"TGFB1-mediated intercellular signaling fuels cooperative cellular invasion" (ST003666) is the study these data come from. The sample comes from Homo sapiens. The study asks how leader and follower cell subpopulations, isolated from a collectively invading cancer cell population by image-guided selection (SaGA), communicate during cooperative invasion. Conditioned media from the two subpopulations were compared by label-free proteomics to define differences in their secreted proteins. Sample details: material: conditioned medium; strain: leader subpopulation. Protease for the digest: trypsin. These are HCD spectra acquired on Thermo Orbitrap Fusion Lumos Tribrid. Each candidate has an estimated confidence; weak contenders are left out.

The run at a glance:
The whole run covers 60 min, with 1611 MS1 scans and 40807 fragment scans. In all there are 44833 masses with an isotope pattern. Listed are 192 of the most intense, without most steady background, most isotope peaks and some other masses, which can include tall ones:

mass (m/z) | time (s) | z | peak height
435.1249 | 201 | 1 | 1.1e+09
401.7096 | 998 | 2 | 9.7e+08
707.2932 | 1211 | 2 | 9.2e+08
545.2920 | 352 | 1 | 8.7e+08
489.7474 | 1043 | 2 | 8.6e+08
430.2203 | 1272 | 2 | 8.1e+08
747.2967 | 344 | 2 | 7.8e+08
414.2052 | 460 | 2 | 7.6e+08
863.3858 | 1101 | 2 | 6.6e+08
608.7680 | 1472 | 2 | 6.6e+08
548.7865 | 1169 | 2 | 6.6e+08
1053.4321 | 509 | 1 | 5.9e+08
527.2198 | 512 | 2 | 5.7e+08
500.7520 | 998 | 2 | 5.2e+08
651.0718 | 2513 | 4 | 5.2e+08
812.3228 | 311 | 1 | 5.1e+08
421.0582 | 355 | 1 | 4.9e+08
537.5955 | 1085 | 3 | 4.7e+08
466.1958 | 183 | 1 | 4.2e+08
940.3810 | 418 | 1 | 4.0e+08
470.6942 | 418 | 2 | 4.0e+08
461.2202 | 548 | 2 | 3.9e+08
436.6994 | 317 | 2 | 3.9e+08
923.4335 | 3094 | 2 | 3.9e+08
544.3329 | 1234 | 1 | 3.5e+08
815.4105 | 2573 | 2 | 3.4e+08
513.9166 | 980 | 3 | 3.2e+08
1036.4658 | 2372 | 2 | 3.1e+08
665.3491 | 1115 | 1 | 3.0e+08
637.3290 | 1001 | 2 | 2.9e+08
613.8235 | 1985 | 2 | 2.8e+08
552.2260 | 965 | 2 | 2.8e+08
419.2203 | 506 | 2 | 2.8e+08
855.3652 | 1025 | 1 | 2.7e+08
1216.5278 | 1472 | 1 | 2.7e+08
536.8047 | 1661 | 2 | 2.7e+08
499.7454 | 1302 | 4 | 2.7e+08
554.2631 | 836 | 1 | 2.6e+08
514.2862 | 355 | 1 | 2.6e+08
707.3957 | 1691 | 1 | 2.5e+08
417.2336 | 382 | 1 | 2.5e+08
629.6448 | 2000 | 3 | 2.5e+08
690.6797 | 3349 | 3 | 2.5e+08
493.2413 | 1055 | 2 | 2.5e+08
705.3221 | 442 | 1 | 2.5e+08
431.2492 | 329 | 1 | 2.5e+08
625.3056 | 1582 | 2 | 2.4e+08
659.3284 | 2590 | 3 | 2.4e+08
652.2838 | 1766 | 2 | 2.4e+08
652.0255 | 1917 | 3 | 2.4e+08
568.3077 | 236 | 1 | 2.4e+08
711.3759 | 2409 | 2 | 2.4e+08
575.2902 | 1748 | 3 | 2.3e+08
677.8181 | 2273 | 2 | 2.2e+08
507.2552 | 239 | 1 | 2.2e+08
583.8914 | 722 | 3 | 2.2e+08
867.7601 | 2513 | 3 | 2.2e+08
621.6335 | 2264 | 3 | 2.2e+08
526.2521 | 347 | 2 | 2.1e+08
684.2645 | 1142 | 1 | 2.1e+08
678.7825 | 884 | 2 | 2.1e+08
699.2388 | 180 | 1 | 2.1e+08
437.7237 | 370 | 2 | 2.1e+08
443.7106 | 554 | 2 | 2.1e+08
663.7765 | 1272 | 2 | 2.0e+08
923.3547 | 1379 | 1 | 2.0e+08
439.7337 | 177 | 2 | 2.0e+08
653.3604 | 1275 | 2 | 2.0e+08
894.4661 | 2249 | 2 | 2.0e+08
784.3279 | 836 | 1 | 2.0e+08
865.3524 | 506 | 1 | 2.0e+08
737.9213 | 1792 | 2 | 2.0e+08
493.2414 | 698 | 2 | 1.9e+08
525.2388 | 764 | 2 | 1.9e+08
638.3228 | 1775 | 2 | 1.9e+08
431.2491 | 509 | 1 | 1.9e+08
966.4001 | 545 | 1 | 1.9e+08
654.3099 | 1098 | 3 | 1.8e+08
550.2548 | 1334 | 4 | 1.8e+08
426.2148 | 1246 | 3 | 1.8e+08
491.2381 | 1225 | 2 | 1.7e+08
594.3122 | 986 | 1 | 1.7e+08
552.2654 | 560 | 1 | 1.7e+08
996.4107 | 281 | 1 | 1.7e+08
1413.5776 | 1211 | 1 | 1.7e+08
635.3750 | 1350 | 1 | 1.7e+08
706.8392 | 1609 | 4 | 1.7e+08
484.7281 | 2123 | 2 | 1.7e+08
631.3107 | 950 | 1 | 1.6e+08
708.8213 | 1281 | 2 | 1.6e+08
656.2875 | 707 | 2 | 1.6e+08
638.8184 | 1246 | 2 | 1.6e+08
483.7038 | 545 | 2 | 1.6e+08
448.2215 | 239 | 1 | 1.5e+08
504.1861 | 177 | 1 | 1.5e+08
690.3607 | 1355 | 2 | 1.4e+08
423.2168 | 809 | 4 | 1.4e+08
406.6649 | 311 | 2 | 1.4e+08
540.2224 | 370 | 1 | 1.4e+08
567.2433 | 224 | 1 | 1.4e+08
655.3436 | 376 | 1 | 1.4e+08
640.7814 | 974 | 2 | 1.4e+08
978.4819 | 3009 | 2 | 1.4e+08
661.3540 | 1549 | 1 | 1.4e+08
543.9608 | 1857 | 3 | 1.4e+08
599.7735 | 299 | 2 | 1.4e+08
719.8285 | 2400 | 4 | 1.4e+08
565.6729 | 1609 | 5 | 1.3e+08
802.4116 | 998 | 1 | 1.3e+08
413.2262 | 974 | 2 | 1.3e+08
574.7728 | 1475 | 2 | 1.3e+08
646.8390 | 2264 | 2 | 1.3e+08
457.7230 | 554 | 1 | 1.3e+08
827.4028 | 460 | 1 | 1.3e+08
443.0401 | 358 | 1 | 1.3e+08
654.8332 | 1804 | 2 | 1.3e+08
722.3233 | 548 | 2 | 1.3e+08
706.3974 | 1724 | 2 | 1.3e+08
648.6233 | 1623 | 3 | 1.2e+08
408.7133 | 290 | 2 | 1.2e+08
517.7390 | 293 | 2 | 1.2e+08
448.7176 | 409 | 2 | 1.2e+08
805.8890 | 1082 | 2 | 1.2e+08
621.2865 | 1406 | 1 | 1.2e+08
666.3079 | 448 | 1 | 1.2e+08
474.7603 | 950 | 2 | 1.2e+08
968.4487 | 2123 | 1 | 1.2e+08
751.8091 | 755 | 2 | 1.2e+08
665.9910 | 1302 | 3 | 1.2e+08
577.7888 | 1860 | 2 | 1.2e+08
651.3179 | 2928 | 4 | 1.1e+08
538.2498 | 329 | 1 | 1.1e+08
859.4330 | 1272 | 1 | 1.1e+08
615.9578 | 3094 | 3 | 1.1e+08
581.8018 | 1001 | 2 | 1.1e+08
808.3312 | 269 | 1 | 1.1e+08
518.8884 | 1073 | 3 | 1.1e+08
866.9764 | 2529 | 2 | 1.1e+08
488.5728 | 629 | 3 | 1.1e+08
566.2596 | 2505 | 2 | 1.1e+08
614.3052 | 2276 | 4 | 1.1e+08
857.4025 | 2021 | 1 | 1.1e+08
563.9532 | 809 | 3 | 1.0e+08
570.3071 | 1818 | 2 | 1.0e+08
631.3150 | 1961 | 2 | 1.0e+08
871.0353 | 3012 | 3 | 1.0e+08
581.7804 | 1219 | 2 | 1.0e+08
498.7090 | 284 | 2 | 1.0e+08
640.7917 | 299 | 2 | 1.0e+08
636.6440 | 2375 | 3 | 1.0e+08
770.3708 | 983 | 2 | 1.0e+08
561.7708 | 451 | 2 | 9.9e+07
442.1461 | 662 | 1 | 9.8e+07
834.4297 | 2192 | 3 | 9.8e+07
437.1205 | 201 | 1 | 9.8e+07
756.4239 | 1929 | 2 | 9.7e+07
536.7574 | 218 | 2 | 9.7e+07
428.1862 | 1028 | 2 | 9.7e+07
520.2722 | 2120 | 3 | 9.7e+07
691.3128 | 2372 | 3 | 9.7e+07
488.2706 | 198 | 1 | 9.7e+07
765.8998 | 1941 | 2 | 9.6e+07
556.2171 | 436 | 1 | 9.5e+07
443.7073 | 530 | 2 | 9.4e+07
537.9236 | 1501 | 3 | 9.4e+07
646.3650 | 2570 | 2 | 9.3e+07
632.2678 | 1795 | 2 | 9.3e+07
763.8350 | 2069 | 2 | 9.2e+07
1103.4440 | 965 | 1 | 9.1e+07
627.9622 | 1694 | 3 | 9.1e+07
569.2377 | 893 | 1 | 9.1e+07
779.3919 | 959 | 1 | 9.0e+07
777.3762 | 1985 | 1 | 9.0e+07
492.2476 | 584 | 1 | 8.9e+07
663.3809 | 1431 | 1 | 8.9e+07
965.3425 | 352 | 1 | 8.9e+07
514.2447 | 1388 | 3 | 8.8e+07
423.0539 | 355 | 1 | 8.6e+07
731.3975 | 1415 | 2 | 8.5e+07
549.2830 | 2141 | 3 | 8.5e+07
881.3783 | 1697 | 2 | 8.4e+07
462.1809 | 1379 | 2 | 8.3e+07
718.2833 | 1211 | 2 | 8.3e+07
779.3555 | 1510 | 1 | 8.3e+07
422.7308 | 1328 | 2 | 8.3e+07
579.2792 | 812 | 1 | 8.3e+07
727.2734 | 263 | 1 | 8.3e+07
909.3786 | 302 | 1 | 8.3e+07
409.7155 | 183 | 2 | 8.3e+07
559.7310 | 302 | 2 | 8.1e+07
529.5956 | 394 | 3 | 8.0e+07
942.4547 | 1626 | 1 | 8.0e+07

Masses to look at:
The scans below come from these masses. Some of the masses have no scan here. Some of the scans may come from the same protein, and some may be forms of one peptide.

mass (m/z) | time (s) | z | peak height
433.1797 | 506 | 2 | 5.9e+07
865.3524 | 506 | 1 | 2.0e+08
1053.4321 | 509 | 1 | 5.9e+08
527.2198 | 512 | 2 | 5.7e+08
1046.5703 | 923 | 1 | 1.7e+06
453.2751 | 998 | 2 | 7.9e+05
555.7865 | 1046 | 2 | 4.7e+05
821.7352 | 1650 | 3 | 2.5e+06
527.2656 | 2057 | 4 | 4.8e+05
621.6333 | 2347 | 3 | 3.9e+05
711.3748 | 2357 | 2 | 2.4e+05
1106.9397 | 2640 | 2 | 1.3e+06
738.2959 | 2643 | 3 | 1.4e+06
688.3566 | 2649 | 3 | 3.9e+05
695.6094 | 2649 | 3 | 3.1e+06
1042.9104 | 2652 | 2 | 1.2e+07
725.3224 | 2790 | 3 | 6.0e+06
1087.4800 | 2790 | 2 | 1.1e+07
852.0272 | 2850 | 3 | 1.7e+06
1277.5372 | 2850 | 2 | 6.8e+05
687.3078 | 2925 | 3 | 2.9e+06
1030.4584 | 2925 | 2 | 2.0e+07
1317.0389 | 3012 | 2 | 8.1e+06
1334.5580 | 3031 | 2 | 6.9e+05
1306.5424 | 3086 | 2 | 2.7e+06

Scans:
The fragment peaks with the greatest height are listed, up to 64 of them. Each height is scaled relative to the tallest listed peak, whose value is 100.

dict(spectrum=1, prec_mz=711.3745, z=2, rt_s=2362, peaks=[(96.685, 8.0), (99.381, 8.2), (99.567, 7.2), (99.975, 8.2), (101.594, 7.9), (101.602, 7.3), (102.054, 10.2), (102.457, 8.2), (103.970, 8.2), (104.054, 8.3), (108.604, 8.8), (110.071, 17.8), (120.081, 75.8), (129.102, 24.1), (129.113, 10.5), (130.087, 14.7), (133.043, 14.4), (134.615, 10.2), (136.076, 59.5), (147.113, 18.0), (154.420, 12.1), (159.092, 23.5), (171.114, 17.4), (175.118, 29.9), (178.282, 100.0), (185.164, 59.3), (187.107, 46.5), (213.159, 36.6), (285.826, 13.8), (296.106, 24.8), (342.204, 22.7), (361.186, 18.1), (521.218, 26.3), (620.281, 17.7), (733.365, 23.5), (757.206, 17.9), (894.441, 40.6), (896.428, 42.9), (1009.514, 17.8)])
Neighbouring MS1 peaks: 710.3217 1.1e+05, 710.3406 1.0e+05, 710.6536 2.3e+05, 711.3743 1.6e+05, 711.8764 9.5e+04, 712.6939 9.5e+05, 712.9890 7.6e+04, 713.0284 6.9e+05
Proposed peptide: LVEALYLVC[Carbamidomethyl]GER
Confidence in the match: almost certain
Alternatives: none
Source protein: Insulin (INS, P01308) (or a close relative)
Marked peaks:
y1 175.118
y3 361.186
y4 521.218
y5 620.281
y6 733.365
y7 896.428
y8 1009.514
b2 213.159
b3 342.204
a2 185.164
imm E 102.054
imm R 129.113
imm C(cam) 133.043
imm Y 136.076

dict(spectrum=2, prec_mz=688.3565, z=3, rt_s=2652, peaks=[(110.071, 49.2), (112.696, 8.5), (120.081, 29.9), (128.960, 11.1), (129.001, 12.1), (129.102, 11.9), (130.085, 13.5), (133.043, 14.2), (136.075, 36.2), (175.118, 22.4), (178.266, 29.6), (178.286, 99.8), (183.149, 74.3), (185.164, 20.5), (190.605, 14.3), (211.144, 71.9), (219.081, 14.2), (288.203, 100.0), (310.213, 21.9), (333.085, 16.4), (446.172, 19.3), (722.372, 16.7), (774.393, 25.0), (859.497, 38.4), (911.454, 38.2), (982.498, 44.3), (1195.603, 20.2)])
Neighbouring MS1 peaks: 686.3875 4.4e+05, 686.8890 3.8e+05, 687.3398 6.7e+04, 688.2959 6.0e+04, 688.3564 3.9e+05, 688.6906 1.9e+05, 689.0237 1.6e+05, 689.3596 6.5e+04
Proposed peptide: PLVLC[Carbamidomethyl]GDLNVAHEEIDLR
Confidence in the match: highly likely
Alternatives: none
Source protein: DNA repair nuclease/redox regulator APEX1 (APEX1, P27695)
Marked peaks:
y1 175.118
y2 288.203
y6 774.393
y7 911.454
y10 1195.603
b2 211.144
b3 310.213
b9 982.498
a2 183.149
internal C[Carbamidomethyl]GD 333.085
internal LC[Carbamidomethyl]GD 446.172
imm H 110.071
imm C(cam) 133.043

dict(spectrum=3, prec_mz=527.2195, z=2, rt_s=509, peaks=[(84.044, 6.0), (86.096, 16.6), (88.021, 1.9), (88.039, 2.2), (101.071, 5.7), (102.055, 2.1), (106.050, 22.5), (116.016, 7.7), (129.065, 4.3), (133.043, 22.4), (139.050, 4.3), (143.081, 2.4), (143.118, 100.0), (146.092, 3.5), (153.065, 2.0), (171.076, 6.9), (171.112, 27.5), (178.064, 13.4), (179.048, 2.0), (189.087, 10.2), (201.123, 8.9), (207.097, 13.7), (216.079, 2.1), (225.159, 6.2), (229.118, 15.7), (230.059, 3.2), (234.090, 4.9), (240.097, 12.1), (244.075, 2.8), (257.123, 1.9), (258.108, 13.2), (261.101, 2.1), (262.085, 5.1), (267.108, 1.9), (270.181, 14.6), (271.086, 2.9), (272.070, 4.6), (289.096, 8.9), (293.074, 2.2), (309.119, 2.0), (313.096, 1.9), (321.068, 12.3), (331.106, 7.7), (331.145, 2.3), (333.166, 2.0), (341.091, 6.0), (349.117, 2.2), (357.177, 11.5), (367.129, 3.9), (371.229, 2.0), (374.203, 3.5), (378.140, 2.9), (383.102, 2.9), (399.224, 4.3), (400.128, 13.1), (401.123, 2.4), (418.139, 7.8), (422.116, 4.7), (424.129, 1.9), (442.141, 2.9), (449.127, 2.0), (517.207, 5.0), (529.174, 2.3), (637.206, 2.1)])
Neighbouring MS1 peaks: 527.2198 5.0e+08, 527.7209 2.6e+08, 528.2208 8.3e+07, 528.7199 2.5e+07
Proposed peptide: GIVEQC[Carbamidomethyl]C[Carbamidomethyl]TS
Confidence in the match: almost certain
Alternatives: none
Source protein: Insulin (INS, P01308)
Marked peaks:
y1 106.050
y2 207.097
y3 367.129
b2 171.112
b3 270.181
b4 399.224
y1-H2O 88.039
y2-H2O 189.087
y3-H2O 349.117
y5-H2O 637.206
a2 143.118
a4 371.229
internal VE-CO 201.123
internal VE 229.118
internal C[Carbamidomethyl]T-CO 234.090
internal EQ-H2O 240.097
internal C[Carbamidomethyl]T-H2O 244.075
internal EQ 258.108
internal QC[Carbamidomethyl]-CO 261.101
internal C[Carbamidomethyl]T 262.085
internal QC[Carbamidomethyl] 289.096
internal C[Carbamidomethyl]C[Carbamidomethyl]-CO 293.074
internal C[Carbamidomethyl]C[Carbamidomethyl] 321.068
internal VEQ 357.177
internal EQC[Carbamidomethyl]-H2O 400.128
internal EQC[Carbamidomethyl] 418.139
internal C[Carbamidomethyl]C[Carbamidomethyl]T 422.116
internal QC[Carbamidomethyl]C[Carbamidomethyl] 449.127
internal VEQC[Carbamidomethyl] 517.207
imm E-H2O 84.044
imm L/I 86.096
imm Q 101.071
imm E 102.055
imm C(cam) 133.043

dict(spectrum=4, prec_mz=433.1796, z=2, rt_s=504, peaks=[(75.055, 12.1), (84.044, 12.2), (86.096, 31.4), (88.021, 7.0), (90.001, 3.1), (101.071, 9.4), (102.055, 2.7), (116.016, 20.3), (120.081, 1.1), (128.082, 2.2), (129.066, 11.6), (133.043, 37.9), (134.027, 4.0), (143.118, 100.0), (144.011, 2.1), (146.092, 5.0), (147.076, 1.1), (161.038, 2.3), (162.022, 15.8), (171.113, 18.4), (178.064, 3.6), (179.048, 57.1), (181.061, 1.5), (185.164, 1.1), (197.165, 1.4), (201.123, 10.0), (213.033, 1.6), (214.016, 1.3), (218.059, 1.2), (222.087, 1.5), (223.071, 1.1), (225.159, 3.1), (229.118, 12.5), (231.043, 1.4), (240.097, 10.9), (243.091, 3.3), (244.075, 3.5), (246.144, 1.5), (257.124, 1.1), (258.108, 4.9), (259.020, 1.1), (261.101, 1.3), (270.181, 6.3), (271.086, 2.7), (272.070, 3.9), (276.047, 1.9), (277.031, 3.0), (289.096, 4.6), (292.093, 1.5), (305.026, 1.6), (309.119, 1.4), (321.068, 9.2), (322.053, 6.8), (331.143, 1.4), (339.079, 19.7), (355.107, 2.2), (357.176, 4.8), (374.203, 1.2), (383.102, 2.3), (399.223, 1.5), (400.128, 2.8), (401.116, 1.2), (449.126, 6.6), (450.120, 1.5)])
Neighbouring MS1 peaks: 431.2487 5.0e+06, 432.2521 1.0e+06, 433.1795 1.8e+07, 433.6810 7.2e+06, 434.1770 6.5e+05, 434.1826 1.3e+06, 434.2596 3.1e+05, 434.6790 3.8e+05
Compared with scan 3, this peptide measures about 188.08 Da lighter. Recurring here: scan 3's b2, b3 and b4. Moved by the same mass: scan 3's y3 to 179.048 (y1 here).
Proposed peptide: GIVEQC[Carbamidomethyl]C[Carbamidomethyl]
Confidence in the match: highly likely
Alternatives: none
Source protein: Insulin (INS, P01308)
Marked peaks:
y1 179.048
y2 339.079
b2 171.113
b3 270.181
b4 399.223
y1-H2O 161.038
y2-H2O 321.068
y3-H2O 449.126
a2 143.118
internal VE-CO 201.123
internal VE 229.118
internal EQ-H2O 240.097
internal EQ 258.108
internal QC[Carbamidomethyl]-CO 261.101
internal QC[Carbamidomethyl] 289.096
internal VEQ 357.176
imm E-H2O 84.044
imm L/I 86.096
imm Q 101.071
imm E 102.055
imm C(cam) 133.043

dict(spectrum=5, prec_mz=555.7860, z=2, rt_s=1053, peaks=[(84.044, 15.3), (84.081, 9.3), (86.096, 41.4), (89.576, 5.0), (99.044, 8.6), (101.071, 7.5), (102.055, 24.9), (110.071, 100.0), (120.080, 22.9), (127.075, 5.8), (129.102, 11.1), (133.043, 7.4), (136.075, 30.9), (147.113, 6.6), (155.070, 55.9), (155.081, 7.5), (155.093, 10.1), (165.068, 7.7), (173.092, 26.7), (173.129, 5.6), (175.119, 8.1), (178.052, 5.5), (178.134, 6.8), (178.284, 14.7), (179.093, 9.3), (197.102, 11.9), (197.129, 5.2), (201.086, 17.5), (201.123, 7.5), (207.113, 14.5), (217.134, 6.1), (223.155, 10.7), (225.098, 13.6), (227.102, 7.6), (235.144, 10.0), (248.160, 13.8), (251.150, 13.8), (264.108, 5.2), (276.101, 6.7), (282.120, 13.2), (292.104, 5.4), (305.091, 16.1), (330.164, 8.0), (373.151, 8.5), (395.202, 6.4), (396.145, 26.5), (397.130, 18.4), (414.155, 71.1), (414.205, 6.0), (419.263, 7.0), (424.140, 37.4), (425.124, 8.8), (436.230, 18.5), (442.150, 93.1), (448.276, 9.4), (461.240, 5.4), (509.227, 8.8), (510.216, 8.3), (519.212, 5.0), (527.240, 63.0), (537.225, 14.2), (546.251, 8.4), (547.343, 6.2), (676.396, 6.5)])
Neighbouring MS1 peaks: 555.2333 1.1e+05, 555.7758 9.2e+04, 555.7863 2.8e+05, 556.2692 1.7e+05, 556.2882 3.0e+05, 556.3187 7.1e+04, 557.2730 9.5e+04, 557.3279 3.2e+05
Proposed peptide: ATDFEVLSTK
Confidence in the match: highly likely
Alternatives: none
Source protein: Zinc finger protein 469 (ZNF469, Q96JG9)
Marked peaks:
y1 147.113
y2 248.160
y4 448.276
y5 547.343
b2 173.092
y1-H2O 129.102
b2-H2O 155.081
imm E-H2O 84.044
imm K-NH3 84.081
imm L/I 86.096
imm E 102.055
imm F 120.080

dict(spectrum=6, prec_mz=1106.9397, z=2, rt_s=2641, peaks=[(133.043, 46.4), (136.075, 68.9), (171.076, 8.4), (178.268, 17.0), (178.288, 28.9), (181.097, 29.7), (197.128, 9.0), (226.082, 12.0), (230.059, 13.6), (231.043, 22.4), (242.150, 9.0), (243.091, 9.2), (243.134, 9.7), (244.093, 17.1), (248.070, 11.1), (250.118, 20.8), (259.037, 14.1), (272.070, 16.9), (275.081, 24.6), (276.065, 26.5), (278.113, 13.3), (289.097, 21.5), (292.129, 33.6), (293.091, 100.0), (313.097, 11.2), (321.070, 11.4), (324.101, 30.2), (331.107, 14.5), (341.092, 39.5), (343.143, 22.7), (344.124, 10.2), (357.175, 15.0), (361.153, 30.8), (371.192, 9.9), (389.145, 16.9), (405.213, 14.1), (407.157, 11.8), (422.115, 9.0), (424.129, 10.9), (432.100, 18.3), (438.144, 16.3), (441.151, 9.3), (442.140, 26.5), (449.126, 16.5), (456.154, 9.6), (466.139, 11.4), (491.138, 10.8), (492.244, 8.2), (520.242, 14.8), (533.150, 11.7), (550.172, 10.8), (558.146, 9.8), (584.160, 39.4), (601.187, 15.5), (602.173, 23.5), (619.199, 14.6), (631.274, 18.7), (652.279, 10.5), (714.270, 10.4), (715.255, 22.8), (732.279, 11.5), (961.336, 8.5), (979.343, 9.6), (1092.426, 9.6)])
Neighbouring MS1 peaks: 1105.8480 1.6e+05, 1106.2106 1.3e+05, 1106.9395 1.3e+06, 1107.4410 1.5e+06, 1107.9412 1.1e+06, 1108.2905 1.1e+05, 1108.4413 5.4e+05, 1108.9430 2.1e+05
Proposed peptide: QC[Carbamidomethyl]C[Carbamidomethyl]TSIC[Carbamidomethyl]SLYQLENYC[Carbamidomethyl]N
Confidence in the match: highly likely
Alternatives: none
Source protein: Insulin (INS, P01308)
Marked peaks:
y2 293.091
y3 456.154
b2 289.097
b3 449.126
b4 550.172
y2-H2O 275.081
y2-NH3 276.065
y3-H2O 438.144
b2-NH3 272.070
b3-NH3 432.100
b4-NH3 533.150
b5-H2O 619.199
b6-H2O 732.279
b8-H2O 979.343
b9-H2O 1092.426
internal SIC[Carbamidomethyl]-H2O 343.143
internal LEN 357.175
internal SIC[Carbamidomethyl] 361.153
internal QLE 371.192
internal ENY-H2O 389.145
internal LYQ 405.213
internal ENY 407.157
internal C[Carbamidomethyl]C[Carbamidomethyl]T 422.115
internal SLYQ 492.244
internal LENY 520.242
imm C(cam) 133.043
imm Y 136.075

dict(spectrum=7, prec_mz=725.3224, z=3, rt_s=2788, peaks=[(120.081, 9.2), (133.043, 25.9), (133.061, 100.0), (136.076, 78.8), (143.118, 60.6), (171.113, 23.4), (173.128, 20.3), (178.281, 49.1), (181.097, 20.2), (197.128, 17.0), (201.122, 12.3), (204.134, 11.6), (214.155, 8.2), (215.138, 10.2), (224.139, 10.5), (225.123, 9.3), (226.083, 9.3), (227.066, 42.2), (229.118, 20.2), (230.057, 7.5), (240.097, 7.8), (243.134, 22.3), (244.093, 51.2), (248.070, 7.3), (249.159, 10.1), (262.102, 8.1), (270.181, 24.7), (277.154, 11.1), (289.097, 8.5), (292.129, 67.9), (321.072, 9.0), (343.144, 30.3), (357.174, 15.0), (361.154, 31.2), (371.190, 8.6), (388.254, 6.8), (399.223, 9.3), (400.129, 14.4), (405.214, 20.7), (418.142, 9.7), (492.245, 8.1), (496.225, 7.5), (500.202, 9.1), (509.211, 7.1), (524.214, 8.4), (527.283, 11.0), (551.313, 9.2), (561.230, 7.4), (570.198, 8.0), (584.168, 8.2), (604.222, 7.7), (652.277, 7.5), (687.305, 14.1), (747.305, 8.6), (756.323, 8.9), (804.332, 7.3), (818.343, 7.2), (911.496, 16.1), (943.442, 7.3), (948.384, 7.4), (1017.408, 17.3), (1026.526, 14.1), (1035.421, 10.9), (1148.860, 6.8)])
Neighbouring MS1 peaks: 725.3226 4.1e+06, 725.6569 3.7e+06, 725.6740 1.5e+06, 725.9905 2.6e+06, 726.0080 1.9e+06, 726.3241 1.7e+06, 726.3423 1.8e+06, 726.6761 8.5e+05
Relative to scan 3, the neutral mass is about 1120.52 Da heavier. Shared peaks include that scan's b2, b3 and b4.
Proposed peptide: GIVEQC[Carbamidomethyl]C[Carbamidomethyl]TSIC[Carbamidomethyl]SLYQLEN
Confidence in the match: almost certain
Alternatives: none
Source protein: Insulin (INS, P01308)
Marked peaks:
y1 133.061
y2 262.102
b2 171.113
b3 270.181
b4 399.223
b5 527.283
b8 948.384
b9 1035.421
y2-H2O 244.093
y3-H2O 357.174
b9-H2O 1017.408
a2 143.118
internal SIC[Carbamidomethyl]-H2O 343.144
internal SIC[Carbamidomethyl] 361.154
internal QLE 371.190
internal LYQ 405.214
internal SLYQ 492.245
internal C[Carbamidomethyl]SLY 524.214
imm C(cam) 133.043
imm Y 136.076

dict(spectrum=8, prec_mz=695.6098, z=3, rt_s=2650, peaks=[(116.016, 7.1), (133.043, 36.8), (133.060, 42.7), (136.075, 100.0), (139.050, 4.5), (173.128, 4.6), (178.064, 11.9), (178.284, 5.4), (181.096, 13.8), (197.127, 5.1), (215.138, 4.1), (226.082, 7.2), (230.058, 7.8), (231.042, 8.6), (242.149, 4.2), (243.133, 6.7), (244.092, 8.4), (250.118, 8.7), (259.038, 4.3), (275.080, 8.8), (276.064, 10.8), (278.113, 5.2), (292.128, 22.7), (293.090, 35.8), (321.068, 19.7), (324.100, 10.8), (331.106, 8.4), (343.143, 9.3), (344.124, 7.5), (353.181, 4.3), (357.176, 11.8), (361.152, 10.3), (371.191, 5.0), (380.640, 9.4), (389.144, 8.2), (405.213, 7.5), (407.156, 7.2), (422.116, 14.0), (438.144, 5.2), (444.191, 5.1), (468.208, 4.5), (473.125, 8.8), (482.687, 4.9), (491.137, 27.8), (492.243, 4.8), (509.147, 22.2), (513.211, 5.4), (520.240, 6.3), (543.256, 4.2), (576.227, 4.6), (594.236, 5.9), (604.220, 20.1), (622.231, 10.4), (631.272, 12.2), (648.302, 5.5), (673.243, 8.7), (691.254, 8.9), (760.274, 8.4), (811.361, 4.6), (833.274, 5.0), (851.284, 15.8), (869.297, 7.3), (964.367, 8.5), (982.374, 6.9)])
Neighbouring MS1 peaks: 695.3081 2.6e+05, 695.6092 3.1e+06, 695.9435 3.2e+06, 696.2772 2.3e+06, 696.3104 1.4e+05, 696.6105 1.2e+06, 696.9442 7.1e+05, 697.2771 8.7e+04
Relative to scan 6, the neutral mass is about 128.06 Da lighter. Recurring here: that scan's y2. Moved by the same mass: scan 6's b3 to 321.068 (b2 here), b4 to 422.116 (b3 here).
Proposed peptide: C[Carbamidomethyl]C[Carbamidomethyl]TSIC[Carbamidomethyl]SLYQLENYC[Carbamidomethyl]N
Confidence in the match: almost certain
Alternatives: none
Source protein: Insulin (INS, P01308)
Marked peaks:
y1 133.060
y2 293.090
b2 321.068
b3 422.116
b4 509.147
b5 622.231
b7 869.297
b8 982.374
y2-H2O 275.080
y2-NH3 276.064
y3-H2O 438.144
b4-H2O 491.137
b5-H2O 604.220
b7-H2O 851.284
b8-H2O 964.367
a1 133.043
a5 594.236
internal LE-CO 215.138
internal EN-H2O 226.082
internal QL 242.149
internal LE 243.133
internal EN 244.092
internal NY-CO 250.118
internal NY 278.113
internal YQ 292.128
internal YC[Carbamidomethyl] 324.100
internal SIC[Carbamidomethyl]-H2O 343.143
internal QLE-H2O 353.181
internal LEN 357.176
internal SIC[Carbamidomethyl] 361.152
internal QLE 371.191
internal ENY-H2O 389.144
internal LYQ 405.213
internal ENY 407.156
internal SLYQ 492.243
internal LENY 520.240
imm Y 136.075

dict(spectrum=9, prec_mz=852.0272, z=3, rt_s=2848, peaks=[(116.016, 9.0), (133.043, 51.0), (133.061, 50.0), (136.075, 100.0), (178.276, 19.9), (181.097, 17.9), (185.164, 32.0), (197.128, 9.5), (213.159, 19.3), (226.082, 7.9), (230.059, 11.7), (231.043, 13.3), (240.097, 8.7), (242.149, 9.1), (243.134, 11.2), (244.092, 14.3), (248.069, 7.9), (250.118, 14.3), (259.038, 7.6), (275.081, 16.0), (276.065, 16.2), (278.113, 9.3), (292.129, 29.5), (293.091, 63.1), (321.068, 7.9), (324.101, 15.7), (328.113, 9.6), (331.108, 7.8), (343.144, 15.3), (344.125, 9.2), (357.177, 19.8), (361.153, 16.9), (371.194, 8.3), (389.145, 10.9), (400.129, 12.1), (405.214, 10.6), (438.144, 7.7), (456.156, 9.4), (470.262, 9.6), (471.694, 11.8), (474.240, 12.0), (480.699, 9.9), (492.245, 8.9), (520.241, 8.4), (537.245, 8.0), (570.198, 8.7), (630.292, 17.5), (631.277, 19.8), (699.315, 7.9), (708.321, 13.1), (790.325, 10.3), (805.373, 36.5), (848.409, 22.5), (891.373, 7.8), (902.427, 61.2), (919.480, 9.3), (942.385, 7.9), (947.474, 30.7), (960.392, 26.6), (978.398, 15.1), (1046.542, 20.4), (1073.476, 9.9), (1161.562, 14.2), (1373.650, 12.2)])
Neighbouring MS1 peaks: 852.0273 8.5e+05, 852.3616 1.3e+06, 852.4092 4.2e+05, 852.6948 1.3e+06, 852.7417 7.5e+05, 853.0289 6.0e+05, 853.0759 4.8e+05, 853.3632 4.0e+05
Relative to scan 6, this peptide measures about 341.19 Da heavier. The peaks in common include scan 6's y2 and y3. Moved by the same mass: that scan's b2 to 630.292 (b5 here), b3 to 790.325 (b6 here), b4 to 891.373 (b7 here).
Proposed peptide: IVEQC[Carbamidomethyl]C[Carbamidomethyl]TSIC[Carbamidomethyl]SLYQLENYC[Carbamidomethyl]N
Confidence in the match: almost certain
Alternatives: none
Source protein: Insulin (INS, P01308)
Marked peaks:
y1 133.061
y2 293.091
y3 456.156
y4 570.198
b2 213.159
b4 470.262
b5 630.292
b6 790.325
b7 891.373
b8 978.398
y2-H2O 275.081
y2-NH3 276.065
y3-H2O 438.144
b8-H2O 960.392
b9-H2O 1073.476
a2 185.164
internal SIC[Carbamidomethyl]-H2O 343.144
internal VEQ 357.177
internal SIC[Carbamidomethyl] 361.153
internal QLE 371.194
internal LYQ 405.214
internal IC[Carbamidomethyl]SL 474.240
internal SLYQ 492.245
internal LENY 520.241
imm C(cam) 133.043
imm Y 136.075

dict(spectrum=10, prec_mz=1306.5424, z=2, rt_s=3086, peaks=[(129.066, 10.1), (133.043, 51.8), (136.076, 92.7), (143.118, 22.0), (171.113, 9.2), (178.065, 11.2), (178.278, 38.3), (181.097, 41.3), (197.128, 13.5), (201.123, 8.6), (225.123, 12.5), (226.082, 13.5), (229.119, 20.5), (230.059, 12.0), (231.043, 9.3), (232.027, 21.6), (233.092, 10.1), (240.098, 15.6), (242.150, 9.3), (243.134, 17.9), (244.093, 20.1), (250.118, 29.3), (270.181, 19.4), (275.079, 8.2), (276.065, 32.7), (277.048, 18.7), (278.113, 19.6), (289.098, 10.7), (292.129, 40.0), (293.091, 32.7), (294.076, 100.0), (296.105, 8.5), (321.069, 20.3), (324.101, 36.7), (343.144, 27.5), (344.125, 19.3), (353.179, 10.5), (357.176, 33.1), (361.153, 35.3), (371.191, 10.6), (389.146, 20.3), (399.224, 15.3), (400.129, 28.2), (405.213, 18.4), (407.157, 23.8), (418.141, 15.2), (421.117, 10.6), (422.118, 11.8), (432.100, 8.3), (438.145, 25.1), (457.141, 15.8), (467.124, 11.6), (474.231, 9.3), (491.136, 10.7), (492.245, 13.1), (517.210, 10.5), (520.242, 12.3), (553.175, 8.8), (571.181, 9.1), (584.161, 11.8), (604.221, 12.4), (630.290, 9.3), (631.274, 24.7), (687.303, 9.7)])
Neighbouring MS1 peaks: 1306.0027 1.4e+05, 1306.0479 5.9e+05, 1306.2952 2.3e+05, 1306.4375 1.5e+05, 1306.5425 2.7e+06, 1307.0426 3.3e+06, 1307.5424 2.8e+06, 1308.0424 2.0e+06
Proposed peptide: GIVEQC[Carbamidomethyl]C[Carbamidomethyl]TSIC[Carbamidomethyl]SLYQLEN[Deamidated]YC[Carbamidomethyl]N
Confidence in the match: less likely
Alternatives: GIVEQC[Carbamidomethyl]C[Carbamidomethyl]TSIC[Carbamidomethyl]SLYQLENYC[Carbamidomethyl]N[Deamidated] - less likely
The doubt is over which residue is modified.
Source protein: Insulin (INS, P01308), if the peptide is right
Marked peaks, taking the likeliest candidate:
y2 293.091
y4 571.181
b2 171.113
b3 270.181
b4 399.224
y2-H2O 275.079
y2-NH3 276.065
y3-H2O 438.145
y4-H2O 553.175
a2 143.118
imm C(cam) 133.043
imm Y 136.076

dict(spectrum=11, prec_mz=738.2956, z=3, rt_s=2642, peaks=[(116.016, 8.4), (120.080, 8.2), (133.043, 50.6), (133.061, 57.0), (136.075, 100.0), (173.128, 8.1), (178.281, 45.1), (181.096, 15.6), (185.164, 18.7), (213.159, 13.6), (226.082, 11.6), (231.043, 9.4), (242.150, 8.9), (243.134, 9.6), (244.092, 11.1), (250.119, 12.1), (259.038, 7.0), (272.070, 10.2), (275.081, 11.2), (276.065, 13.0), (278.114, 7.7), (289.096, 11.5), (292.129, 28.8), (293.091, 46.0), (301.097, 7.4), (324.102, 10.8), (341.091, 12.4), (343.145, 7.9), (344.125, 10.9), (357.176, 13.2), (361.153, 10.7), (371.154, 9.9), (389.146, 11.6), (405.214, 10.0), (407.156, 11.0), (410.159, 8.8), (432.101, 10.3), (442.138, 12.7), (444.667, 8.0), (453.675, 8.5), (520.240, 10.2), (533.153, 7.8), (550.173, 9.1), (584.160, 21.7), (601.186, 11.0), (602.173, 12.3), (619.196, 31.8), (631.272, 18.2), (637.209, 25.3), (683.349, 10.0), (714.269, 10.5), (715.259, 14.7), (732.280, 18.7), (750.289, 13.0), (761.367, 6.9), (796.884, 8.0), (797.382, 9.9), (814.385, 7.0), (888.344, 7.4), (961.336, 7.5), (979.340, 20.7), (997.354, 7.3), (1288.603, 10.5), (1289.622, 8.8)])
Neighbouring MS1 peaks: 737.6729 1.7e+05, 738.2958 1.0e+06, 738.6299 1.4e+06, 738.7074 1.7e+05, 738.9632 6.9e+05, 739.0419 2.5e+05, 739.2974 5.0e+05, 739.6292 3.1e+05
The same neutral mass as scan 6, in a different charge state and at about the same time. Recurring here: scan 6's b2, b4 and y2.
Proposed peptide: QC[Carbamidomethyl]C[Carbamidomethyl]TSIC[Carbamidomethyl]SLYQLENYC[Carbamidomethyl]N
Confidence in the match: highly likely
Alternatives: none
Source protein: Insulin (INS, P01308)
Marked peaks:
y1 133.061
y2 293.091
b2 289.096
b4 550.173
b5 637.209
b6 750.289
b8 997.354
y2-H2O 275.081
y2-NH3 276.065
b2-NH3 272.070
b3-NH3 432.101
b4-NH3 533.153
b5-H2O 619.196
b8-H2O 979.340
internal SIC[Carbamidomethyl]-H2O 343.145
internal LEN 357.176
internal SIC[Carbamidomethyl] 361.153
internal ENY-H2O 389.146
internal LYQ 405.214
internal ENY 407.156
internal LENY 520.240
imm C(cam) 133.043
imm Y 136.075

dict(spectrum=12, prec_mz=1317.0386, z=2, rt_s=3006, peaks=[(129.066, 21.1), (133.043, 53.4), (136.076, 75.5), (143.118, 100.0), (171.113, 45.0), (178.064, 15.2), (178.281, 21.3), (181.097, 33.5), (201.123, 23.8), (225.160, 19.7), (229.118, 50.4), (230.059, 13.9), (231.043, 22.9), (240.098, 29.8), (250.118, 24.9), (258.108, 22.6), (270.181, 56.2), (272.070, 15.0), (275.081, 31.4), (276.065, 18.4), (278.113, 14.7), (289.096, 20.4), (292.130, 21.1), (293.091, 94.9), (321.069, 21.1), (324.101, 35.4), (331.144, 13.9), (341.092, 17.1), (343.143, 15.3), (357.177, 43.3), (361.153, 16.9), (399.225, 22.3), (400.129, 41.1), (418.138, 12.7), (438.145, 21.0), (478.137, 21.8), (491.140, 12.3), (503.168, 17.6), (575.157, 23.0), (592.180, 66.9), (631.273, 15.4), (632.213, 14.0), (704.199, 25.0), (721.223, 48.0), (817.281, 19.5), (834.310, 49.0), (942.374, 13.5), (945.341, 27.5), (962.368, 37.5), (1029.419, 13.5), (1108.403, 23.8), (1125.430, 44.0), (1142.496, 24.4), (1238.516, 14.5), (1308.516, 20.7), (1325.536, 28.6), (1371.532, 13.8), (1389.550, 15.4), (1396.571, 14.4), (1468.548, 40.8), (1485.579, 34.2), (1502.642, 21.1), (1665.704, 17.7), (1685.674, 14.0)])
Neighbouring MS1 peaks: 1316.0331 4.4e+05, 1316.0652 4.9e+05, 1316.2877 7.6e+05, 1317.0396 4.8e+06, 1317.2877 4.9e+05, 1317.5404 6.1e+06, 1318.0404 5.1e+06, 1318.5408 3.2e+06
Proposed peptide: none found

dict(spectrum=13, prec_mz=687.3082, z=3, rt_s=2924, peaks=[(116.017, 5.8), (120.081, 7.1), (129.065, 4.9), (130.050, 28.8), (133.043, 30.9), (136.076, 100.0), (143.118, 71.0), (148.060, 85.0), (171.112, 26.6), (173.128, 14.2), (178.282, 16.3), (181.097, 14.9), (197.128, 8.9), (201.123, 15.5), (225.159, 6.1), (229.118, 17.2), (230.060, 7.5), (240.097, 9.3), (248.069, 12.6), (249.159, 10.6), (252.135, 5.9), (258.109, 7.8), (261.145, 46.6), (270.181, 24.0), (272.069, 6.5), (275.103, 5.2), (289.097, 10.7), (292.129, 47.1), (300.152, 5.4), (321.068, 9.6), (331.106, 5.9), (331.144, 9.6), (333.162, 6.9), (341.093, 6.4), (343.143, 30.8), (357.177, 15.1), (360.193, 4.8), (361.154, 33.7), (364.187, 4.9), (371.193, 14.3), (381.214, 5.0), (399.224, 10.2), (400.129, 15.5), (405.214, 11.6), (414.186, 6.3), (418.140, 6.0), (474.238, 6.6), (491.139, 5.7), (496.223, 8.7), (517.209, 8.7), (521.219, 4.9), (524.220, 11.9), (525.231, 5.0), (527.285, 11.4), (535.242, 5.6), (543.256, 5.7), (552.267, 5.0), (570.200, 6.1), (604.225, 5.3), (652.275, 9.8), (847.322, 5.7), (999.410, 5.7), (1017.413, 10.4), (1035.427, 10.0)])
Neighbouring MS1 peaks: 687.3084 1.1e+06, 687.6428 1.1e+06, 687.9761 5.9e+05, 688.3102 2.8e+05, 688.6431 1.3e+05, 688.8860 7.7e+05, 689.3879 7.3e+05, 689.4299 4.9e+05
Against scan 7, the neutral mass is about 114.04 Da lighter. The peaks in common include scan 7's b2, b3, b4, b5 and b9. Moved by the same mass: scan 7's y2 to 148.060 (y1 here).
Proposed peptide: GIVEQC[Carbamidomethyl]C[Carbamidomethyl]TSIC[Carbamidomethyl]SLYQLE
Confidence in the match: almost certain
Alternatives: none
Source protein: Insulin (INS, P01308)
Marked peaks:
y1 148.060
y2 261.145
y4 552.267
b2 171.112
b3 270.181
b4 399.224
b5 527.285
b9 1035.427
y1-H2O 130.050
y3-H2O 371.193
y4-NH3 535.242
b4-H2O 381.214
b9-H2O 1017.413
a2 143.118
internal SI-CO 173.128
internal SI 201.123
internal VE 229.118
internal C[Carbamidomethyl]S-H2O 230.060
internal EQ-H2O 240.097
internal C[Carbamidomethyl]S 248.069
internal EQ 258.109
internal QC[Carbamidomethyl] 289.097
internal YQ 292.129
internal C[Carbamidomethyl]C[Carbamidomethyl] 321.068
internal SIC[Carbamidomethyl]-H2O 343.143
internal VEQ 357.177
internal SIC[Carbamidomethyl] 361.154
internal SLY 364.187
internal EQC[Carbamidomethyl]-H2O 400.129
internal LYQ 405.214
internal EQC[Carbamidomethyl] 418.140
internal IC[Carbamidomethyl]SL 474.238
internal VEQC[Carbamidomethyl] 517.209
internal C[Carbamidomethyl]SLY 524.220
imm C(cam) 133.043
imm Y 136.076

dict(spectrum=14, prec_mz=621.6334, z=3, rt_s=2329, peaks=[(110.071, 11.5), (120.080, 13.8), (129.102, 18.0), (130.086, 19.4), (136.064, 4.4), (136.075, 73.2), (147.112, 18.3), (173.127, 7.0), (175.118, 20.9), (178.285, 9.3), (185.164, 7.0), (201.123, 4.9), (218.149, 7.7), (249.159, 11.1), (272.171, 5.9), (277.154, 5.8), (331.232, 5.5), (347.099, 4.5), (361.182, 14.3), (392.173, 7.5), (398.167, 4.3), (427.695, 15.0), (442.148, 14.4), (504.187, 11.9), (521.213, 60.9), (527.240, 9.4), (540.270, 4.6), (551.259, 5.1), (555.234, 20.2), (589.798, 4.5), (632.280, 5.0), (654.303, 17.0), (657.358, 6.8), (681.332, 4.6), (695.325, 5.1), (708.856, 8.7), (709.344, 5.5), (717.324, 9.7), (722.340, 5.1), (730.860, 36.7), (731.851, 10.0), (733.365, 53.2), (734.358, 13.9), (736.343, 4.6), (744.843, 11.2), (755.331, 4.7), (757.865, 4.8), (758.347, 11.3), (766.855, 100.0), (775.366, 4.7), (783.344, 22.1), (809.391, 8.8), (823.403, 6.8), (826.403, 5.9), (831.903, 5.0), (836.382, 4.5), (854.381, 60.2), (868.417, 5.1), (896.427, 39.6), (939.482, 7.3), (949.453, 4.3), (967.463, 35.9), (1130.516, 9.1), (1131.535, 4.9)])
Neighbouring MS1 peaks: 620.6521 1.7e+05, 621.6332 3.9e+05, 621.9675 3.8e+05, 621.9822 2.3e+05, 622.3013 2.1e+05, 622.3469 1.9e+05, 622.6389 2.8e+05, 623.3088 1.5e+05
Against scan 1, the neutral mass is about 441.14 Da heavier. The peaks in common include scan 1's y1, y3, y4, y6 and y7. Moved by the same mass: that scan's b2 to 654.303 (b6 here), b3 to 783.344 (b7 here).
Proposed peptide: C[Carbamidomethyl]GSHLVEALYLVC[Carbamidomethyl]GER
Confidence in the match: almost certain
Alternatives: none
Source protein: Insulin (INS, P01308) (or a close relative)
Marked peaks:
y1 175.118
y3 361.182
y4 521.213
y6 733.365
y7 896.427
b4 442.148
b5 555.234
b6 654.303
b7 783.344
b7(2+) 392.173
b8 854.381
b8(2+) 427.695
b9 967.463
y4-NH3 504.187
b9-H2O 949.453
a5 527.240
internal LY-CO 249.159
internal LY 277.154
internal C[Carbamidomethyl]GE 347.099
imm H 110.071
imm Y 136.075

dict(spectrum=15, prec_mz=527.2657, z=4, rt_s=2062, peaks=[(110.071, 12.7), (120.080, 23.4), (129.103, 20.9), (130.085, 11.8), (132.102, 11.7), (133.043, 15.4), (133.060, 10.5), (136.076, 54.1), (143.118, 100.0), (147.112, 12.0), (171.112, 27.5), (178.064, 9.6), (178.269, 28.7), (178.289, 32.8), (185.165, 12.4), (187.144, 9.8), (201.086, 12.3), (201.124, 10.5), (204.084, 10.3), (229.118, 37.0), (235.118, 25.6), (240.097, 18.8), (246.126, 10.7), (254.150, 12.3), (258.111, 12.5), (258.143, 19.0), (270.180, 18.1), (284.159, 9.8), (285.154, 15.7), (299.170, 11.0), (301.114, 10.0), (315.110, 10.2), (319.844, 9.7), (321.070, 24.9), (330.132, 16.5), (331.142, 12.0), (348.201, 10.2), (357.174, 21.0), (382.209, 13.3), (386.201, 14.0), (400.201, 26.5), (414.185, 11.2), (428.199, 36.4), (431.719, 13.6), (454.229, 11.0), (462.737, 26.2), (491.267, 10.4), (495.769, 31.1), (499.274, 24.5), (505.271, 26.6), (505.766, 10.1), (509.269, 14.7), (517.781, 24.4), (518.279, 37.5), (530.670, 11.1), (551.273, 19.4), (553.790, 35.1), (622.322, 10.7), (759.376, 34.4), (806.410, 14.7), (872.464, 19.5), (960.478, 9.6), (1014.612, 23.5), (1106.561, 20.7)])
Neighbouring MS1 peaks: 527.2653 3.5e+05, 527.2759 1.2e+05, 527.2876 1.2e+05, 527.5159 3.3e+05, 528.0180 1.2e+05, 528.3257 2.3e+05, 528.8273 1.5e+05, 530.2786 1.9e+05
Proposed peptide: VNAC[Carbamidomethyl]LAEELPHIHAFEQK
Confidence in the match: highly likely
Alternatives: none
Source protein: BolA-like protein 2 (BOLA2, Q9H3K6)
Marked peaks:
y1 147.112
y4 551.273
y5 622.322
y6 759.376
y7 872.464
y8(2+) 505.271
y9 1106.561
y9(2+) 553.790
b3 285.154
y1-H2O 129.103
y1-NH3 130.085
y2-NH3 258.143
y3-H2O 386.201
internal LPH 348.201
imm H 110.071
imm F 120.080
imm C(cam) 133.043

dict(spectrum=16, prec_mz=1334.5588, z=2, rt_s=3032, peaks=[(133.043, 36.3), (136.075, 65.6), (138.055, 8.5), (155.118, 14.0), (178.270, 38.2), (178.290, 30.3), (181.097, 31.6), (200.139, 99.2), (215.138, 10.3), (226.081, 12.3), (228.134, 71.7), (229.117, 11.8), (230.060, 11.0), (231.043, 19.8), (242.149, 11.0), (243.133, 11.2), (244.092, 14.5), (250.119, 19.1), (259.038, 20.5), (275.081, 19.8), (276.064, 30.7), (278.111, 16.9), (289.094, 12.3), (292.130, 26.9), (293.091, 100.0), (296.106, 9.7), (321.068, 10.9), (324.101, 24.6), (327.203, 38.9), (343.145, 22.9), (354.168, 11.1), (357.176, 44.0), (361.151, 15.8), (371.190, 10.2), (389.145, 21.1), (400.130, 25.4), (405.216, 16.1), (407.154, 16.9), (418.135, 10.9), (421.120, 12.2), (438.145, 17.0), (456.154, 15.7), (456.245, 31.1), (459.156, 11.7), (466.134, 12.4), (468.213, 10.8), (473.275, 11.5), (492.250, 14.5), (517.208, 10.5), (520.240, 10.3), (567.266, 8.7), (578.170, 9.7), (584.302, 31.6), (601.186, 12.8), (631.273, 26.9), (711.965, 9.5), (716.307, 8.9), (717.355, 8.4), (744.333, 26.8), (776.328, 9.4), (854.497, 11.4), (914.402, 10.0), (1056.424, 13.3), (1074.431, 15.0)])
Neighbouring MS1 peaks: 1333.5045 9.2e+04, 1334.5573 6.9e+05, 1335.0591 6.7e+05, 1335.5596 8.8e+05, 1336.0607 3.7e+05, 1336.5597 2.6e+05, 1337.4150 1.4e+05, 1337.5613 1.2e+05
Proposed peptide: [Carbamidomethyl]-GIVEQC[Carbamidomethyl]C[Carbamidomethyl]TSIC[Carbamidomethyl]SLYQLENYC[Carbamidomethyl]N
Confidence in the match: about even
Alternatives: none
Source protein: Insulin (INS, P01308), if the peptide is right
Marked peaks:
y2 293.091
y3 456.154
b2 228.134
b3 327.203
b4 456.245
b5 584.302
b6 744.333
y2-H2O 275.081
y2-NH3 276.064
y3-H2O 438.145
b9-H2O 1074.431
a2 200.139
internal SIC[Carbamidomethyl]-H2O 343.145
internal VEQ 357.176
internal SIC[Carbamidomethyl] 361.151
internal QLE 371.190
internal ENY-H2O 389.145
internal EQC[Carbamidomethyl]-H2O 400.130
internal ENY 407.154
internal EQC[Carbamidomethyl] 418.135
internal VEQC[Carbamidomethyl] 517.208
internal LENY 520.240
internal EQC[Carbamidomethyl]C[Carbamidomethyl] 578.170
imm C(cam) 133.043
imm Y 136.075

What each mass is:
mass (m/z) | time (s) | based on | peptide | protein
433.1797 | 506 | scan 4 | GIVEQC[Carbamidomethyl]C[Carbamidomethyl] | INS
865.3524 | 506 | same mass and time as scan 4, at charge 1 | GIVEQC[Carbamidomethyl]C[Carbamidomethyl] | INS
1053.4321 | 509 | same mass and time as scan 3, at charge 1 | GIVEQC[Carbamidomethyl]C[Carbamidomethyl]TS | INS
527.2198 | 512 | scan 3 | GIVEQC[Carbamidomethyl]C[Carbamidomethyl]TS | INS
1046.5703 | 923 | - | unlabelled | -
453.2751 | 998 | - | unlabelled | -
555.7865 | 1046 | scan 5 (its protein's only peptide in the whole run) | ATDFEVLSTK | ZNF469 (rests on one peptide)
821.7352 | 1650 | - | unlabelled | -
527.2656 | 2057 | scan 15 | VNAC[Carbamidomethyl]LAEELPHIHAFEQK | BOLA2
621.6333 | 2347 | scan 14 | C[Carbamidomethyl]GSHLVEALYLVC[Carbamidomethyl]GER | INS (or a close relative)
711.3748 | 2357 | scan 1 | LVEALYLVC[Carbamidomethyl]GER | INS (or a close relative)
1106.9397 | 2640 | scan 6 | QC[Carbamidomethyl]C[Carbamidomethyl]TSIC[Carbamidomethyl]SLYQLENYC[Carbamidomethyl]N | INS
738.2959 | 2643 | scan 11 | QC[Carbamidomethyl]C[Carbamidomethyl]TSIC[Carbamidomethyl]SLYQLENYC[Carbamidomethyl]N | INS
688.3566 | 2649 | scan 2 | PLVLC[Carbamidomethyl]GDLNVAHEEIDLR | APEX1
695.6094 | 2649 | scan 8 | C[Carbamidomethyl]C[Carbamidomethyl]TSIC[Carbamidomethyl]SLYQLENYC[Carbamidomethyl]N | INS
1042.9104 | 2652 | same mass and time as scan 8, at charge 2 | C[Carbamidomethyl]C[Carbamidomethyl]TSIC[Carbamidomethyl]SLYQLENYC[Carbamidomethyl]N | INS
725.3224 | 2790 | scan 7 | GIVEQC[Carbamidomethyl]C[Carbamidomethyl]TSIC[Carbamidomethyl]SLYQLEN | INS
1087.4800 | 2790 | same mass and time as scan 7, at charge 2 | GIVEQC[Carbamidomethyl]C[Carbamidomethyl]TSIC[Carbamidomethyl]SLYQLEN | INS
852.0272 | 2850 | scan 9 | IVEQC[Carbamidomethyl]C[Carbamidomethyl]TSIC[Carbamidomethyl]SLYQLENYC[Carbamidomethyl]N | INS
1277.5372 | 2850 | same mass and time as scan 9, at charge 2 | IVEQC[Carbamidomethyl]C[Carbamidomethyl]TSIC[Carbamidomethyl]SLYQLENYC[Carbamidomethyl]N | INS
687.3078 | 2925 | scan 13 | GIVEQC[Carbamidomethyl]C[Carbamidomethyl]TSIC[Carbamidomethyl]SLYQLE | INS
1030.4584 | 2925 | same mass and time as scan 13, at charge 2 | GIVEQC[Carbamidomethyl]C[Carbamidomethyl]TSIC[Carbamidomethyl]SLYQLE | INS
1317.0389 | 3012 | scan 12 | unlabelled | -
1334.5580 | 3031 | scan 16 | [Carbamidomethyl]-GIVEQC[Carbamidomethyl]C[Carbamidomethyl]TSIC[Carbamidomethyl]SLYQLENYC[Carbamidomethyl]N (only a guess) | INS, if the peptide is right
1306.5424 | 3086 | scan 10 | GIVEQC[Carbamidomethyl]C[Carbamidomethyl]TSIC[Carbamidomethyl]SLYQLEN[Deamidated]YC[Carbamidomethyl]N (only a guess) | INS, if the peptide is right

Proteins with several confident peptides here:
- Scans 1, 3, 4, 6, 7, 8, 9, 11, 13 and 14: 9 peptides of Insulin (INS, P01308). These scans cover residues 31-46 and 90-110 of its 110 residues. 2 of the peptides could also come from a close relative. Scans 10 and 16 may belong here too.